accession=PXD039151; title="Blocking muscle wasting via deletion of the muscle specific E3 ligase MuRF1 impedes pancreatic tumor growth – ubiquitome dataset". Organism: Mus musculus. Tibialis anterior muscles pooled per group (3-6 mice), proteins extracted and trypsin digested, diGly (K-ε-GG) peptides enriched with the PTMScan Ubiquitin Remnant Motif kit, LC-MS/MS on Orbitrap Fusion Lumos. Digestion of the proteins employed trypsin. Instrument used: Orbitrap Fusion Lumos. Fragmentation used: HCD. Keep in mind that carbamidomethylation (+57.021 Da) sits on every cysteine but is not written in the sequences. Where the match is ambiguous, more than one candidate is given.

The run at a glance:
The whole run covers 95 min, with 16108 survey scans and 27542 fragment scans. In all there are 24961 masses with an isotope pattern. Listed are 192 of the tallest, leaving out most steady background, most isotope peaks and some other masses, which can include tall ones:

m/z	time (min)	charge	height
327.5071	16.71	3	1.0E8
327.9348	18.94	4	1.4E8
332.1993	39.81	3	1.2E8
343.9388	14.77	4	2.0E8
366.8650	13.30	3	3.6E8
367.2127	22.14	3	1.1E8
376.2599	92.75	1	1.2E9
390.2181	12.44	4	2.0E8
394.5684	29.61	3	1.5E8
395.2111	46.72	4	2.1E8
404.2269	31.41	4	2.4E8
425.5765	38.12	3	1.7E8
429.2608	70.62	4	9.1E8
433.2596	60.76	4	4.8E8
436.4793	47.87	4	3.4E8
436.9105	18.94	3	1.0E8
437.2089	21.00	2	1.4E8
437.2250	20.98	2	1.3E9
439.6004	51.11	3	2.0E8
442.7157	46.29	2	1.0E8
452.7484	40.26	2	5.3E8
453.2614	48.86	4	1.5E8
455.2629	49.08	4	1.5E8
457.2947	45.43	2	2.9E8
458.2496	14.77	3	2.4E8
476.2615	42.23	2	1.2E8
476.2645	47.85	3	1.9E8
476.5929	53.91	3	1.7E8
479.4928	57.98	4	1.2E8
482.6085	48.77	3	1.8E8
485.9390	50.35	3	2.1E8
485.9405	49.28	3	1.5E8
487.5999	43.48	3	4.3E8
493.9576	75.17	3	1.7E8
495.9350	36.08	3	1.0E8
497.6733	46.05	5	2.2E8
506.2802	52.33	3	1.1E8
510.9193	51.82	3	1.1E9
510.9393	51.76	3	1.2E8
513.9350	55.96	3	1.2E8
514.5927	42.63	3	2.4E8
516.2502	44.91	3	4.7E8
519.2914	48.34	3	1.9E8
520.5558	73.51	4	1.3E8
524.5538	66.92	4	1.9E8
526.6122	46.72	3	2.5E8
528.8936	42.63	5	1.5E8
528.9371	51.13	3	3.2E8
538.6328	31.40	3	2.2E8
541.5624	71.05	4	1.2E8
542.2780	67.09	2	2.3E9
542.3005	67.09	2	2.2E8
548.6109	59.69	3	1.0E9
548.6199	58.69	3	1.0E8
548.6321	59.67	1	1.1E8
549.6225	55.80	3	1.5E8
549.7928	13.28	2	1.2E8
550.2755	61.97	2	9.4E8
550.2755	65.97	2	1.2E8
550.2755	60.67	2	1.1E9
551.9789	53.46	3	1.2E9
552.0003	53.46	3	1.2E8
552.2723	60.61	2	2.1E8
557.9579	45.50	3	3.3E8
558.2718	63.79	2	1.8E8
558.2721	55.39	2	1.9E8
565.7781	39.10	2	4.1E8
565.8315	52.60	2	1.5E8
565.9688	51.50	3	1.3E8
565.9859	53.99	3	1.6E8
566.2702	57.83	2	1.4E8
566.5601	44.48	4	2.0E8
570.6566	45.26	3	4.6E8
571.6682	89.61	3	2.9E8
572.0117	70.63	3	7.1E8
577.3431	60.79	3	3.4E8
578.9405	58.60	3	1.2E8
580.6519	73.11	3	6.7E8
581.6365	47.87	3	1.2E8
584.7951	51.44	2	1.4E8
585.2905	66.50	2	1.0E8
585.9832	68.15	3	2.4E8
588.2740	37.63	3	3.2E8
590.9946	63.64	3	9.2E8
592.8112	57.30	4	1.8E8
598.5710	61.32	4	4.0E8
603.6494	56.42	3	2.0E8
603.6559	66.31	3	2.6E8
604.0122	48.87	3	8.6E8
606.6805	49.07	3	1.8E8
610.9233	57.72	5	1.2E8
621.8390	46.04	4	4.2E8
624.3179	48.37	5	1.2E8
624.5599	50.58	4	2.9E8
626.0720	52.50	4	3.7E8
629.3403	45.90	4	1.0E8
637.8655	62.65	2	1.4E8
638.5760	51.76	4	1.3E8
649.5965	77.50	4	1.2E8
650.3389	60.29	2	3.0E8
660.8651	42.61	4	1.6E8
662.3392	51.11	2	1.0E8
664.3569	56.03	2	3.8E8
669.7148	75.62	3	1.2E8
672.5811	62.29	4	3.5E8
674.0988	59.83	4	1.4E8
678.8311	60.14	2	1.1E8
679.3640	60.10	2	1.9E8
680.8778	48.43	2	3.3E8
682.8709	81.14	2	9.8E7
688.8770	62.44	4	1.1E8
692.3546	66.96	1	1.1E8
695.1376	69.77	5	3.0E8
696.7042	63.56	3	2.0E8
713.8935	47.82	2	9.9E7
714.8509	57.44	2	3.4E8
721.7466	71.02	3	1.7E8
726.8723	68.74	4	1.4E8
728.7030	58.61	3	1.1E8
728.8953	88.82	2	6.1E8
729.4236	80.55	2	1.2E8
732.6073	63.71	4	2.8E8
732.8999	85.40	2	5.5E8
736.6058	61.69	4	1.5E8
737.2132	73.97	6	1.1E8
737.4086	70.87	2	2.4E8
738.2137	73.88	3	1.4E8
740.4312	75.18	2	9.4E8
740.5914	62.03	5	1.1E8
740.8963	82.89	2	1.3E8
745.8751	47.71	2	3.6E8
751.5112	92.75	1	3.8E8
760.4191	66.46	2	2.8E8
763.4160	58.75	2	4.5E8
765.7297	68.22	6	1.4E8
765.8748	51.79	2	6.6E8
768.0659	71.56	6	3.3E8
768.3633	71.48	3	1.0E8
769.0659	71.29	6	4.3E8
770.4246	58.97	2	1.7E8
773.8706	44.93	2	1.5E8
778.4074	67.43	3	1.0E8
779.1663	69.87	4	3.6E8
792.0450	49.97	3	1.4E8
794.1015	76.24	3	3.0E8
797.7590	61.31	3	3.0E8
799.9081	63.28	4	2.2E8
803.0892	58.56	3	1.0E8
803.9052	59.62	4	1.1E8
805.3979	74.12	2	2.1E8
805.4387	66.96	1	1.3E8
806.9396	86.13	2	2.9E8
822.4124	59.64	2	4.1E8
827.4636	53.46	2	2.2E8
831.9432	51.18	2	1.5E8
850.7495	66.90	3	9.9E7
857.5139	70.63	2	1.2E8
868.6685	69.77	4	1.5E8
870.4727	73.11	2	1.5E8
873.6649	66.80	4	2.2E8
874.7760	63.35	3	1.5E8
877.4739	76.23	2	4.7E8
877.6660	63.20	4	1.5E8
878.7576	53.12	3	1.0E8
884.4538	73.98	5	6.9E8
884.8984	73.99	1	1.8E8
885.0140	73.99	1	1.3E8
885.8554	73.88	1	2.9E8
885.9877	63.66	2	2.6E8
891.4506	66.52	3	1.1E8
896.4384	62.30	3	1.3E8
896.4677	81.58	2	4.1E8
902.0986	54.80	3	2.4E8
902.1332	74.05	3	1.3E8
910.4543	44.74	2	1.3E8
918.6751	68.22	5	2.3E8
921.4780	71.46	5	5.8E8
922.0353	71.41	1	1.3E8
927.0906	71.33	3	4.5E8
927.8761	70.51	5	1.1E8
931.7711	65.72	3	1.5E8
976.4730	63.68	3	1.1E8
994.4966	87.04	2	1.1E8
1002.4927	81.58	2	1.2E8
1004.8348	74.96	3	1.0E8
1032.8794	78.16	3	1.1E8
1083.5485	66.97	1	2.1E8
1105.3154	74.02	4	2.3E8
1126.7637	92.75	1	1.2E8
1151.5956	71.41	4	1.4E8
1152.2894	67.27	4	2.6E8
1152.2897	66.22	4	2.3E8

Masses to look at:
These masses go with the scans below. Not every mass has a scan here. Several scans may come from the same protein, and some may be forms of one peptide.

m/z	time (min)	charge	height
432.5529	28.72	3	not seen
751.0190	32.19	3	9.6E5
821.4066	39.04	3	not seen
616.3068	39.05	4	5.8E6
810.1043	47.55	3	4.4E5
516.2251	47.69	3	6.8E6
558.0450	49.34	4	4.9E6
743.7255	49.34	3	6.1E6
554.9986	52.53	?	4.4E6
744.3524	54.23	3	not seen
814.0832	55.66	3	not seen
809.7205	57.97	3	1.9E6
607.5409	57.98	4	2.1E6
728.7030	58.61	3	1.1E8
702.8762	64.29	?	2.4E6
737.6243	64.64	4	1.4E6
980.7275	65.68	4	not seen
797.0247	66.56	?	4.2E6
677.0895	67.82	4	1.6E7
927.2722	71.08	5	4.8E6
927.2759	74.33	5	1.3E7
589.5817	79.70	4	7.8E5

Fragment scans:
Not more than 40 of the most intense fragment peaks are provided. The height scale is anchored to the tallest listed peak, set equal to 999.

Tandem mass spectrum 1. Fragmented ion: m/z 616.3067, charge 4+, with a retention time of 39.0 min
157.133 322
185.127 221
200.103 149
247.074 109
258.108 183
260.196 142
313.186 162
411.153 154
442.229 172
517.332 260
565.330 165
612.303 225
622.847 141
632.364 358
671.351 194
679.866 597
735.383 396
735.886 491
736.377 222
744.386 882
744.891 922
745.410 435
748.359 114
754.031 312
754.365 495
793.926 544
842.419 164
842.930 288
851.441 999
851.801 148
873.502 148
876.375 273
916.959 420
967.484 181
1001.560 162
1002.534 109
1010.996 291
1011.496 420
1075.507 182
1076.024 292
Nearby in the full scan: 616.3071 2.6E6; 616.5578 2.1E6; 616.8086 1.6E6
Proposed sequence: LAQESTMDVENDKQQLDEKLK
Probability correct: 99%
Other contenders: nothing close
Explained peaks:
157.133 322 a2
185.127 221 b2
200.103 149 int(AQ)
247.074 109 int(MD)
258.108 183 int(QE)
260.196 142 y2
313.186 162 b3
411.153 154 unknown
442.229 172 b4
517.332 260 y4
565.330 165 y9^2
612.303 225 b6-18
622.847 141 y10^2
632.364 358 y5
671.351 194 y11-17^2
679.866 597 y11^2
735.383 396 y12-18^2
735.886 491 y12-18^2 iso1
736.377 222 unknown
744.386 882 y12^2
744.891 922 y12^2 iso1
745.410 435 unknown
748.359 114 unknown
754.031 312 unknown
754.365 495 unknown
793.926 544 y13^2
842.419 164 y14-18^2
842.930 288 y14-17^2
851.441 999 y14^2
851.801 148 unknown
873.502 148 y7
876.375 273 b8
916.959 420 y15^2
967.484 181 y16^2
1001.560 162 y8
1002.534 109 unknown
1010.996 291 y17^2
1011.496 420 y17^2 iso1
1075.507 182 y18^2
1076.024 292 unknown

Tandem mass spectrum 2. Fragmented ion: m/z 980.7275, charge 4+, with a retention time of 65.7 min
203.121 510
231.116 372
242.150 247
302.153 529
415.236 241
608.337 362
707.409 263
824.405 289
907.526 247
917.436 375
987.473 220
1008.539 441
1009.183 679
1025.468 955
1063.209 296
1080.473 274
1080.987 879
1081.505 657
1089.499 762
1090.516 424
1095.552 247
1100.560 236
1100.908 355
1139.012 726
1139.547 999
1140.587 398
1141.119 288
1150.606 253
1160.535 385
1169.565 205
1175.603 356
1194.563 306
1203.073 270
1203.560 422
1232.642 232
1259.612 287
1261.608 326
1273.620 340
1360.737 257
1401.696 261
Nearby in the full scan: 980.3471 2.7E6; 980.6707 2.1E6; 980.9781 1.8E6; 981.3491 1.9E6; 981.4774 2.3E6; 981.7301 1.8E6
Proposed sequence: MVALMQEKNDLQLQVQSEADSLADAEERCDQLIK via the M+1 peak
Probability correct: 90%
Other contenders: nothing close
Explained peaks:
203.121 510 a2
231.116 372 b2
242.150 247 int(LQ)
302.153 529 b3
415.236 241 b4
608.337 362 unknown
707.409 263 unknown
824.405 289 y14^2
907.526 247 unknown
917.436 375 y16^2
987.473 220 unknown
1008.539 441 unknown
1009.183 679 unknown
1025.468 955 y18^2
1063.209 296 unknown
1080.473 274 unknown
1080.987 879 y19-17^2
1081.505 657 unknown
1089.499 762 y19^2
1090.516 424 unknown
1095.552 247 unknown
1100.560 236 unknown
1100.908 355 unknown
1139.012 726 unknown
1139.547 999 unknown
1140.587 398 unknown
1141.119 288 unknown
1150.606 253 unknown
1160.535 385 b10
1169.565 205 unknown
1175.603 356 unknown
1194.563 306 y21-17^2
1203.073 270 y21^2
1203.560 422 unknown
1232.642 232 unknown
1259.612 287 y22^2
1261.608 326 y10
1273.620 340 b11
1360.737 257 unknown
1401.696 261 b12

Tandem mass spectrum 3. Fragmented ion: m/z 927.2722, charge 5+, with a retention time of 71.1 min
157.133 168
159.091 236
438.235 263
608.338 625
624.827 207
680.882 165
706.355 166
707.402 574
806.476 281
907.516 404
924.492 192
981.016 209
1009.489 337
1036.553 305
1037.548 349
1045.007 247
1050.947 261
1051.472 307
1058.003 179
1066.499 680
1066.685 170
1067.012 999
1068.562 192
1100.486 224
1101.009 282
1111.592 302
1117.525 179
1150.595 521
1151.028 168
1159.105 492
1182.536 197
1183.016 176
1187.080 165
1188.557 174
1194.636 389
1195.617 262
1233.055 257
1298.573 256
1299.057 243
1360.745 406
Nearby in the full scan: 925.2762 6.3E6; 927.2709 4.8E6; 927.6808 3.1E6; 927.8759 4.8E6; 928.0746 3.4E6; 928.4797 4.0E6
Proposed sequence: VEAHFSLVHYAGTVDYNIAGWLDK(gg)NK(gg)DPLNETVVGLYQK
Probability correct: 35%
Other contenders: anything else (prob. 65%)
Explained peaks:
157.133 168 unknown
159.091 236 imm(W)
438.235 263 y3
608.338 625 y5
624.827 207 unknown
680.882 165 y12^2
706.355 166 unknown
707.402 574 y6
806.476 281 y7
907.516 404 y8
924.492 192 unknown
981.016 209 unknown
1009.489 337 unknown
1036.553 305 y9
1037.548 349 y16^2
1045.007 247 unknown
1050.947 261 unknown
1051.472 307 unknown
1058.003 179 unknown
1066.499 680 unknown
1066.685 170 unknown
1067.012 999 unknown
1068.562 192 unknown
1100.486 224 unknown
1101.009 282 unknown
1111.592 302 unknown
1117.525 179 unknown
1150.595 521 y10
1151.028 168 unknown
1159.105 492 unknown
1182.536 197 unknown
1183.016 176 unknown
1187.080 165 unknown
1188.557 174 unknown
1194.636 389 unknown
1195.617 262 unknown
1233.055 257 unknown
1298.573 256 unknown
1299.057 243 unknown
1360.745 406 y12

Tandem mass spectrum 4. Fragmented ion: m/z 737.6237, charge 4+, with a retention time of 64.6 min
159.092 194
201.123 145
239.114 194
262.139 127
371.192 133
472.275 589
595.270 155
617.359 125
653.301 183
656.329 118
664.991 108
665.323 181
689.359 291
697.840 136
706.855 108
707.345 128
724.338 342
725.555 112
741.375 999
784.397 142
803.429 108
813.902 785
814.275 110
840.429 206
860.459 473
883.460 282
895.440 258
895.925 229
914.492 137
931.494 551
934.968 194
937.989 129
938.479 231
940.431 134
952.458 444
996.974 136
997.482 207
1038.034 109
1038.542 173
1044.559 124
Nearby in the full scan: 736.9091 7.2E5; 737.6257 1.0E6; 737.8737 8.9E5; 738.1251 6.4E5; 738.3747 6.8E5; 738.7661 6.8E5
Proposed sequence: VEAHFSLVHYAGTVDYNIAGWLDKNK
Probability correct: 90%
Other contenders: nothing close
Explained peaks:
159.092 194 imm(W)
201.123 145 a2
239.114 194 unknown
262.139 127 unknown
371.192 133 unknown
472.275 589 unknown
595.270 155 unknown
617.359 125 y5
653.301 183 b6-18
656.329 118 b12^2
664.991 108 unknown
665.323 181 unknown
689.359 291 unknown
697.840 136 b13-18^2
706.855 108 b13^2
707.345 128 unknown
724.338 342 unknown
725.555 112 unknown
741.375 999 unknown
784.397 142 b7
803.429 108 y6
813.902 785 b15^2
814.275 110 unknown
840.429 206 unknown
860.459 473 y7
883.460 282 b8
895.440 258 b16^2
895.925 229 unknown
914.492 137 unknown
931.494 551 y8
934.968 194 unknown
937.989 129 unknown
938.479 231 unknown
940.431 134 unknown
952.458 444 b17^2
996.974 136 unknown
997.482 207 unknown
1038.034 109 unknown
1038.542 173 unknown
1044.559 124 unknown

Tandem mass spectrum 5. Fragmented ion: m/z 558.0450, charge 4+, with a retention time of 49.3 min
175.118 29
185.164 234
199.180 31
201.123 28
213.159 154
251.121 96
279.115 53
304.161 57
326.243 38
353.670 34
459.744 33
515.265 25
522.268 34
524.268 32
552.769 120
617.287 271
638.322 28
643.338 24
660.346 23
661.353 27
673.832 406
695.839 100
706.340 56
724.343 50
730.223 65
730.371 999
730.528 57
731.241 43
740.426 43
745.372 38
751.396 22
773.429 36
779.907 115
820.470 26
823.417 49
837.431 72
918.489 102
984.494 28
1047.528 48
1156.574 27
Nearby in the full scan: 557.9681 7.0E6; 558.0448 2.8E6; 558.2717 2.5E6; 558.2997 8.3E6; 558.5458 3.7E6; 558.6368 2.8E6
Proposed sequence: IKLEQQVDDLEGSLEQEKK
Probability correct: 90%
Other contenders: nothing close
Explained peaks:
175.118 29 unknown
185.164 234 unknown
199.180 31 unknown
201.123 28 unknown
213.159 154 unknown
251.121 96 unknown
279.115 53 unknown
304.161 57 unknown
326.243 38 unknown
353.670 34 unknown
459.744 33 y8^2
515.265 25 y9-18^2
522.268 34 unknown
524.268 32 y9^2
552.769 120 unknown
617.287 271 unknown
638.322 28 y11^2
643.338 24 y5-18
660.346 23 unknown
661.353 27 y5
673.832 406 unknown
695.839 100 y12^2
706.340 56 unknown
724.343 50 unknown
730.223 65 unknown
730.371 999 unknown
730.528 57 unknown
731.241 43 unknown
740.426 43 b6
745.372 38 y13^2
751.396 22 unknown
773.429 36 unknown
779.907 115 unknown
820.470 26 unknown
823.417 49 unknown
837.431 72 unknown
918.489 102 y8
984.494 28 unknown
1047.528 48 y9
1156.574 27 unknown

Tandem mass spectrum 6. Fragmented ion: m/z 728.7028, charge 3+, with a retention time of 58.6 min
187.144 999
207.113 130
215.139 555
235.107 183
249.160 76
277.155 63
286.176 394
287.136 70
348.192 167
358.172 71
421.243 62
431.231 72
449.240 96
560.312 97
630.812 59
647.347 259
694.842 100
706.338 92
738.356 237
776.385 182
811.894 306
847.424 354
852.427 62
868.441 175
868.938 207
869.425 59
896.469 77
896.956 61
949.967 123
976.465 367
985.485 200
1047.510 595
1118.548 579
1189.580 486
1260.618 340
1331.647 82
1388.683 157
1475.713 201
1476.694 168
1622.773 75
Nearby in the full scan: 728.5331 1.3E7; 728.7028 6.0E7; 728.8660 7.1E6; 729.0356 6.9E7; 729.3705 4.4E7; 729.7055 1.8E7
Proposed sequence: TLAYLFSGAAAAAEAESGGGGGKK
Probability correct: 99%
Other contenders: nothing close
Explained peaks:
187.144 999 a2
207.113 130 int(AY-28)
215.139 555 b2
235.107 183 int(AY)
249.160 76 int(YL-28)
277.155 63 int(YL)
286.176 394 b3
287.136 70 int(SGAA)
348.192 167 int(LAY)
358.172 71 unknown
421.243 62 a4
431.231 72 b4-18
449.240 96 b4
560.312 97 y7
630.812 59 y15^2
647.347 259 y8
694.842 100 y17^2
706.338 92 unknown
738.356 237 y18^2
776.385 182 y9
811.894 306 y19^2
847.424 354 y10
852.427 62 unknown
868.441 175 y20^2
868.938 207 y20^2 iso1
869.425 59 unknown
896.469 77 unknown
896.956 61 unknown
949.967 123 y21^2
976.465 367 y11
985.485 200 y22^2
1047.510 595 y12
1118.548 579 y13
1189.580 486 y14
1260.618 340 y15
1331.647 82 y16
1388.683 157 y17
1475.713 201 y18
1476.694 168 unknown
1622.773 75 y19

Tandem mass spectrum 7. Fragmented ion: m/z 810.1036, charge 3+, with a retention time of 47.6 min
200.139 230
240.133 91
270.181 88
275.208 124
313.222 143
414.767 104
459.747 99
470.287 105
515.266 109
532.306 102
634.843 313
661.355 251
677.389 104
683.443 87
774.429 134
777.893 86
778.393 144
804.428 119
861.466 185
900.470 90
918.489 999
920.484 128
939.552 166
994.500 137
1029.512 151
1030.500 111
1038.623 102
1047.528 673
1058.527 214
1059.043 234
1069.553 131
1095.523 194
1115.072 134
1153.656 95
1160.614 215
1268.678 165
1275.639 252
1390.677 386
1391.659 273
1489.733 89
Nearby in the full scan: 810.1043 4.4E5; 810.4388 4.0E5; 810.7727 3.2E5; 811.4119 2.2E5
Against scan 5, the neutral mass is about 199.14 Da heavier. Recurring here: that scan's y5, y8, y8^2 and y9. Moved by the same mass: that scan's b6 to 939.552 (b8 here).
Proposed sequence: AKIKLEQQVDDLEGSLEQEKK
Probability correct: 99%
Other contenders: nothing close
Explained peaks:
200.139 230 b2
240.133 91 unknown
270.181 88 unknown
275.208 124 y2
313.222 143 b3
414.767 104 unknown
459.747 99 y8^2
470.287 105 b8^2
515.266 109 y9-18^2
532.306 102 y4
634.843 313 b11^2
661.355 251 y5
677.389 104 unknown
683.443 87 b6
774.429 134 y6
777.893 86 unknown
778.393 144 unknown
804.428 119 p-17^3
861.466 185 y7
900.470 90 y8-18
918.489 999 y8
920.484 128 unknown
939.552 166 b8
994.500 137 y17^2
1029.512 151 y9-18
1030.500 111 y9-17
1038.623 102 b9
1047.528 673 y9
1058.527 214 y18^2
1059.043 234 unknown
1069.553 131 unknown
1095.523 194 unknown
1115.072 134 y19^2
1153.656 95 b10
1160.614 215 y10
1268.678 165 b11
1275.639 252 y11
1390.677 386 y12
1391.659 273 unknown
1489.733 89 y13

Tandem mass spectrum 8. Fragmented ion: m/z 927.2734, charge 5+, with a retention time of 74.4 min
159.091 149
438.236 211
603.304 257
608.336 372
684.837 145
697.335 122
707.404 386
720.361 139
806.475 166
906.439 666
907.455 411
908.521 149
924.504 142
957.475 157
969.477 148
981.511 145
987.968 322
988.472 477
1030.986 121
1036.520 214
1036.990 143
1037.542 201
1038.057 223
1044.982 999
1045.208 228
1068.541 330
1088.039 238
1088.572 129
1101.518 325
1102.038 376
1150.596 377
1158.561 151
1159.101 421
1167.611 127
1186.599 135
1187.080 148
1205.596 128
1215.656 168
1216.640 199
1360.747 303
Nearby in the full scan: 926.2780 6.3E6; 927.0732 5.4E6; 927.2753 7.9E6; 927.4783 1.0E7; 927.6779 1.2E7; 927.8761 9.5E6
Proposed sequence: no peptide assigned

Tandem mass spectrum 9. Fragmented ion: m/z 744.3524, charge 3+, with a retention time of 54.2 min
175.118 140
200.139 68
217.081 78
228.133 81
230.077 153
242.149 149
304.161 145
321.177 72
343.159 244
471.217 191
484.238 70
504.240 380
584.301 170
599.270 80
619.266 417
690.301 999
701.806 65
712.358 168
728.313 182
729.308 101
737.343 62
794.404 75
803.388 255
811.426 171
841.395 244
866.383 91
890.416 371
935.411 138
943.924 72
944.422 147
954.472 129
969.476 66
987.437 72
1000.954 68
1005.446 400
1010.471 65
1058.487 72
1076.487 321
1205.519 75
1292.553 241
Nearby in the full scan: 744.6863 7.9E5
Proposed sequence: NDLQLQVQSEADSLADAEER
Probability correct: 99%
Other contenders: nothing close
Explained peaks:
175.118 140 y1
200.139 68 int(QV-28)
217.081 78 int(SE)
228.133 81 int(QV)
230.077 153 b2
242.149 149 int(LQ)
304.161 145 y2
321.177 72 unknown
343.159 244 b3
471.217 191 b4
484.238 70 unknown
504.240 380 y4
584.301 170 b5
599.270 80 unknown
619.266 417 y5
690.301 999 y6
701.806 65 y13-18^2
712.358 168 b6
728.313 182 unknown
729.308 101 unknown
737.343 62 unknown
794.404 75 b7-17
803.388 255 y7
811.426 171 b7
841.395 244 unknown
866.383 91 unknown
890.416 371 y8
935.411 138 unknown
943.924 72 unknown
944.422 147 unknown
954.472 129 unknown
969.476 66 unknown
987.437 72 y9-18
1000.954 68 unknown
1005.446 400 y9
1010.471 65 unknown
1058.487 72 unknown
1076.487 321 y10
1205.519 75 y11
1292.553 241 y12
Probable co-eluting peptide: KTASAYDYGYSHGLTDSSLLLEDYSSK (4+), giving 321.177 y3, 484.238 y4, 737.343 b7, 841.395 y7, 954.472 y8

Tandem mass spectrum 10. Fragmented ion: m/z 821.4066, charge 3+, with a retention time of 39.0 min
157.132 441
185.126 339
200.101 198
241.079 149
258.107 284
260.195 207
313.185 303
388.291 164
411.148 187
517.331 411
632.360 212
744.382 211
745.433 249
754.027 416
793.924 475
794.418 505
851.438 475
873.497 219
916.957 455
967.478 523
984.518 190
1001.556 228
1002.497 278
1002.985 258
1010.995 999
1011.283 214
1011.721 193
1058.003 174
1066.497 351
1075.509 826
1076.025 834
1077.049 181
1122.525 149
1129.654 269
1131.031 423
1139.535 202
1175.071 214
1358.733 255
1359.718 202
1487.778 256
Same neutral mass as scan 1, at another charge and at about the same time. The peaks in common include scan 1's y8, y12^2, y13^2, y14^2, y15^2, y16^2, y17^2 and y18^2.
Proposed sequence: LAQESTMDVENDKQQLDEKLK
Probability correct: 99%
Other contenders: nothing close
Explained peaks:
157.132 441 a2
185.126 339 b2
200.101 198 int(AQ)
241.079 149 unknown
258.107 284 int(QE)
260.195 207 y2
313.185 303 b3
388.291 164 y3
411.148 187 unknown
517.331 411 y4
632.360 212 y5
744.382 211 y12^2
745.433 249 y6
754.027 416 unknown
793.924 475 y13^2
794.418 505 y13^2 iso1
851.438 475 y14^2
873.497 219 y7
916.957 455 y15^2
967.478 523 y16^2
984.518 190 y8-17
1001.556 228 y8
1002.497 278 y17-17^2
1002.985 258 unknown
1010.995 999 y17^2
1011.283 214 unknown
1011.721 193 unknown
1058.003 174 unknown
1066.497 351 y18-18^2
1075.509 826 y18^2
1076.025 834 unknown
1077.049 181 unknown
1122.525 149 unknown
1129.654 269 y9
1131.031 423 y19-17^2
1139.535 202 y19^2
1175.071 214 y20^2
1358.733 255 y11
1359.718 202 unknown
1487.778 256 y12

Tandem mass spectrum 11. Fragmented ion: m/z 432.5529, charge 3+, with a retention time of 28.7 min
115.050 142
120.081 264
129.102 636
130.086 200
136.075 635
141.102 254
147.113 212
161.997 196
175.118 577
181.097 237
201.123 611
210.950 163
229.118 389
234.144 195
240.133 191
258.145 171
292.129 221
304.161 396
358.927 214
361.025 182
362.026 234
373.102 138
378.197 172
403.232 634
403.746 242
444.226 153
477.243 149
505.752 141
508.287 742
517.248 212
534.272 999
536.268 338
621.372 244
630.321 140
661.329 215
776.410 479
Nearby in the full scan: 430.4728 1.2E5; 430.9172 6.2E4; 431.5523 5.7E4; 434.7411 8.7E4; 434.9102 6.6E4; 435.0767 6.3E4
Proposed sequence: VEYQK(gg)MVER
Probability correct: 99%
Other contenders: nothing close
Explained peaks:
115.050 142 unknown
120.081 264 unknown
129.102 636 unknown
130.086 200 unknown
136.075 635 imm(Y)
141.102 254 unknown
147.113 212 unknown
161.997 196 unknown
175.118 577 y1
181.097 237 unknown
201.123 611 a2
210.950 163 unknown
229.118 389 b2
234.144 195 unknown
240.133 191 unknown
258.145 171 unknown
292.129 221 int(YQ)
304.161 396 y2
358.927 214 unknown
361.025 182 unknown
362.026 234 unknown
373.102 138 unknown
378.197 172 unknown
403.232 634 y3
403.746 242 unknown
444.226 153 y6-17^2
477.243 149 unknown
505.752 141 unknown
508.287 742 unknown
517.248 212 y4-17
534.272 999 y4
536.268 338 unknown
621.372 244 unknown
630.321 140 unknown
661.329 215 unknown
776.410 479 y5

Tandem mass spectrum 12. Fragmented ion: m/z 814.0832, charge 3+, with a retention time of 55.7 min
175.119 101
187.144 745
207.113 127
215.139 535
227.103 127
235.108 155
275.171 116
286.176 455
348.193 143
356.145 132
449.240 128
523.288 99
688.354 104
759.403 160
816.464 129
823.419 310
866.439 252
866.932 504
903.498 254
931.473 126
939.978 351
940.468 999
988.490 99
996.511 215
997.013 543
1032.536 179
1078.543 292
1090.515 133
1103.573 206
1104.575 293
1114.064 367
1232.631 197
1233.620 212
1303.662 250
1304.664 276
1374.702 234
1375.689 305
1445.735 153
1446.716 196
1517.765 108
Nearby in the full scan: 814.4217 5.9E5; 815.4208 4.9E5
Relative to scan 6, this peptide measures about 256.14 Da heavier. The peaks in common include that scan's b2, b3 and b4. Shifted by that mass: that scan's y7 to 816.464 (y10 here), y8 to 903.498 (y11 here), y9 to 1032.536 (y12 here), y10 to 1103.573 (y13 here), y11 to 1232.631 (y14 here).
Proposed sequence: TLAYLFSGAAAAAEAESGGGGGKKGAK
Probability correct: 99%
Other contenders: nothing close
Explained peaks:
175.119 101 unknown
187.144 745 a2
207.113 127 int(AY-28)
215.139 535 b2
227.103 127 unknown
235.108 155 int(AY)
275.171 116 y3
286.176 455 b3
348.193 143 int(LAY)
356.145 132 unknown
449.240 128 b4
523.288 99 unknown
688.354 104 unknown
759.403 160 unknown
816.464 129 y10
823.419 310 unknown
866.439 252 y21^2
866.932 504 unknown
903.498 254 y11
931.473 126 y22-17^2
939.978 351 y22^2
940.468 999 unknown
988.490 99 unknown
996.511 215 y23^2
997.013 543 unknown
1032.536 179 y12
1078.543 292 unknown
1090.515 133 unknown
1103.573 206 y13
1104.575 293 y25-18^2
1114.064 367 unknown
1232.631 197 y14
1233.620 212 unknown
1303.662 250 y15
1304.664 276 y15 iso1
1374.702 234 y16
1375.689 305 unknown
1445.735 153 y17
1446.716 196 unknown
1517.765 108 unknown

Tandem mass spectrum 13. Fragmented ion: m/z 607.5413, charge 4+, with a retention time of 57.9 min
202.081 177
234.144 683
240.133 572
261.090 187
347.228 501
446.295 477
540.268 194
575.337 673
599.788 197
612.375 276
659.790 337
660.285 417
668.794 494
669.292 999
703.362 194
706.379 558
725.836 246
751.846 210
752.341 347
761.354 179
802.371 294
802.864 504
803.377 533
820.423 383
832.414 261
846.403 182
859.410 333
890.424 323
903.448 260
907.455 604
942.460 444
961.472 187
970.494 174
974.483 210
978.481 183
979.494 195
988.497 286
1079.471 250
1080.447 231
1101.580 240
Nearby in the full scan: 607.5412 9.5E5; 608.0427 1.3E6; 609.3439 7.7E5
Proposed sequence: EKSEMKMEIDDLASNMEVISK
Probability correct: 90%
Other contenders: nothing close
Explained peaks:
202.081 177 int(SN)
234.144 683 y2
240.133 572 b2-18
261.090 187 int(EM)
347.228 501 y3
446.295 477 y4
540.268 194 unknown
575.337 673 y5
599.788 197 unknown
612.375 276 unknown
659.790 337 b11-18^2
660.285 417 b11-17^2
668.794 494 b11^2
669.292 999 unknown
703.362 194 unknown
706.379 558 y6
725.836 246 unknown
751.846 210 b13-18^2
752.341 347 b13-17^2
761.354 179 unknown
802.371 294 unknown
802.864 504 unknown
803.377 533 unknown
820.423 383 y7
832.414 261 unknown
846.403 182 unknown
859.410 333 unknown
890.424 323 y8-17
903.448 260 y16-17^2
907.455 604 y8
942.460 444 unknown
961.472 187 y9-17
970.494 174 unknown
974.483 210 unknown
978.481 183 y9
979.494 195 unknown
988.497 286 unknown
1079.471 250 unknown
1080.447 231 unknown
1101.580 240 unknown

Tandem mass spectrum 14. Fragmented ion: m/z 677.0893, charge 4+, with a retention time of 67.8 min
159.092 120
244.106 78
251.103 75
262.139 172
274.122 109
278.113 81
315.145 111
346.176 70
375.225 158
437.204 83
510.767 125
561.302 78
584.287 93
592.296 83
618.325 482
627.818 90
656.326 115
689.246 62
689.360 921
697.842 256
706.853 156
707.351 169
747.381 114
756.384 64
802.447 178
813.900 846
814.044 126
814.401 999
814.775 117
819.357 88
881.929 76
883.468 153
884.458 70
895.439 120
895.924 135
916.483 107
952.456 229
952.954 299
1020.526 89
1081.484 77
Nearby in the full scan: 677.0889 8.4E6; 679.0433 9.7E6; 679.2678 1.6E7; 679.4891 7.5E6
Relative to scan 4, this peptide measures about 242.14 Da lighter. Shared peaks include that scan's b8, b12^2, b13^2, b15^2, b16^2 and b17^2. Moved by the same mass: scan 4's y5 to 375.225 (y3 here), y6 to 561.302 (y4 here), y7 to 618.325 (y5 here), y8 to 689.360 (y6 here).
Proposed sequence: VEAHFSLVHYAGTVDYNIAGWLDK
Probability correct: 99%
Other contenders: nothing close
Explained peaks:
159.092 120 imm(W)
244.106 78 int(GW)
251.103 75 unknown
262.139 172 y2
274.122 109 unknown
278.113 81 int(YN)
315.145 111 int(AGW)
346.176 70 unknown
375.225 158 y3
437.204 83 unknown
510.767 125 b9^2
561.302 78 y4
584.287 93 b5
592.296 83 b10^2
618.325 482 y5
627.818 90 b11^2
656.326 115 b12^2
689.246 62 unknown
689.360 921 y6
697.842 256 y12^2
706.853 156 b13^2
707.351 169 b13^2 iso1
747.381 114 b14-18^2
756.384 64 b14^2
802.447 178 y7
813.900 846 b15^2
814.044 126 unknown
814.401 999 b15^2 iso1
814.775 117 unknown
819.357 88 unknown
881.929 76 unknown
883.468 153 b8
884.458 70 unknown
895.439 120 b16^2
895.924 135 unknown
916.483 107 y8
952.456 229 b17^2
952.954 299 y17-17^2
1020.526 89 b9
1081.484 77 unknown

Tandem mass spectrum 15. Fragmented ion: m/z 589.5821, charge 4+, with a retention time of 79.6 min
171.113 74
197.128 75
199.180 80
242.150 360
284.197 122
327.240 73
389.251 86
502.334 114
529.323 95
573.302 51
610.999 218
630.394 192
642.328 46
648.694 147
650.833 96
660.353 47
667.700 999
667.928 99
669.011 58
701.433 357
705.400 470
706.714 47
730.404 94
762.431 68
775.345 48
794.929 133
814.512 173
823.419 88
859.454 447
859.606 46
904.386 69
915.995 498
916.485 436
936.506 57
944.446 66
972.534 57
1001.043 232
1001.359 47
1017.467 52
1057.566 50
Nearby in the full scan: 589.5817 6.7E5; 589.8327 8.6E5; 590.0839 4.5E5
Proposed sequence: AGLLGLLEEMRDDKLAQLITR
Probability correct: 99%
Other contenders: nothing close
Explained peaks:
171.113 74 int(GL)
197.128 75 unknown
199.180 80 unknown
242.150 360 b3
284.197 122 int(GLL)
327.240 73 unknown
389.251 86 y3
502.334 114 y4
529.323 95 y9^2
573.302 51 y14^3
610.999 218 y15^3
630.394 192 y5
642.328 46 unknown
648.694 147 y16^3
650.833 96 unknown
660.353 47 unknown
667.700 999 y17^3
667.928 99 unknown
669.011 58 unknown
701.433 357 y6
705.400 470 y18^3
706.714 47 unknown
730.404 94 y12^2
762.431 68 unknown
775.345 48 unknown
794.929 133 y13^2
814.512 173 y7
823.419 88 unknown
859.454 447 y14^2
859.606 46 unknown
904.386 69 unknown
915.995 498 y15^2
916.485 436 unknown
936.506 57 unknown
944.446 66 unknown
972.534 57 y16^2
1001.043 232 y17^2
1001.359 47 unknown
1017.467 52 unknown
1057.566 50 unknown

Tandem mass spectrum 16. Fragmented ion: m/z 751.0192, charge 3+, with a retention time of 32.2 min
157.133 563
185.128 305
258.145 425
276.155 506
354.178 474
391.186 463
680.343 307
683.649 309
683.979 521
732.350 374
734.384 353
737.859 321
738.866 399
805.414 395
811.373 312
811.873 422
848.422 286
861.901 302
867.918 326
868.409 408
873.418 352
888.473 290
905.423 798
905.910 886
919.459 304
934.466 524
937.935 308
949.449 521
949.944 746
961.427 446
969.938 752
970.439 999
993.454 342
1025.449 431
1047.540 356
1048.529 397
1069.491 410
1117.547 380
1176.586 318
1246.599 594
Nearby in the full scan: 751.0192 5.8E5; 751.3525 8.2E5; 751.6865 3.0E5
Proposed sequence: no peptide assigned

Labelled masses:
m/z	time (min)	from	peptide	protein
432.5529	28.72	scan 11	VEYQK(gg)MVER	Myh1 (or a close relative)
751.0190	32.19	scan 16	unlabelled	-
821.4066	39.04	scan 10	LAQESTMDVENDKQQLDEKLK	Myh1
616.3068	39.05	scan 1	LAQESTMDVENDKQQLDEKLK	Myh1
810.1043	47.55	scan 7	AKIKLEQQVDDLEGSLEQEKK	Myh1 (or a close relative)
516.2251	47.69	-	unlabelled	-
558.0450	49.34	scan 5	IKLEQQVDDLEGSLEQEKK	Myh1 (or a close relative)
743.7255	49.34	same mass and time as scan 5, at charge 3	IKLEQQVDDLEGSLEQEKK	Myh1 (or a close relative)
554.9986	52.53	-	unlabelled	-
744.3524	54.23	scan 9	NDLQLQVQSEADSLADAEER	Myh1 (or a close relative)
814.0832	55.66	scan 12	TLAYLFSGAAAAAEAESGGGGGKKGAK	Myh1
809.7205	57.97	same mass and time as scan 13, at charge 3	EKSEMKMEIDDLASNMEVISK	Myh1
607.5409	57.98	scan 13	EKSEMKMEIDDLASNMEVISK	Myh1
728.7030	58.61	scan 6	TLAYLFSGAAAAAEAESGGGGGKK	Myh1
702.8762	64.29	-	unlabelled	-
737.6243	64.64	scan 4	VEAHFSLVHYAGTVDYNIAGWLDKNK	Myh1
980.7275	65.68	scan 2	MVALMQEKNDLQLQVQSEADSLADAEERCDQLIK via the M+1 peak	Myh1
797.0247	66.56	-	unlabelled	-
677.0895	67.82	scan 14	VEAHFSLVHYAGTVDYNIAGWLDK	Myh1
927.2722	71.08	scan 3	VEAHFSLVHYAGTVDYNIAGWLDK(gg)NK(gg)DPLNETVVGLYQK (only a guess)	Myh1, if the peptide is right
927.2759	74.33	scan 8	unlabelled	-
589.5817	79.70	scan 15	AGLLGLLEEMRDDKLAQLITR	Myh1 (or a close relative)

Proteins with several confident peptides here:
- Scans 1, 2, 4, 5, 6, 7, 9, 10, 11, 12, 13, 14 and 15: 12 peptides of Myosin-1 (Myh1, Q5SX40). These scans cover residues 576-601, 619-645, 774-794, 806-814, 884-917, 1030-1050, 1068-1088 and 1227-1247 of its 1942 residues. 5 of the peptides could also come from a close relative. Scan 3 may belong here too.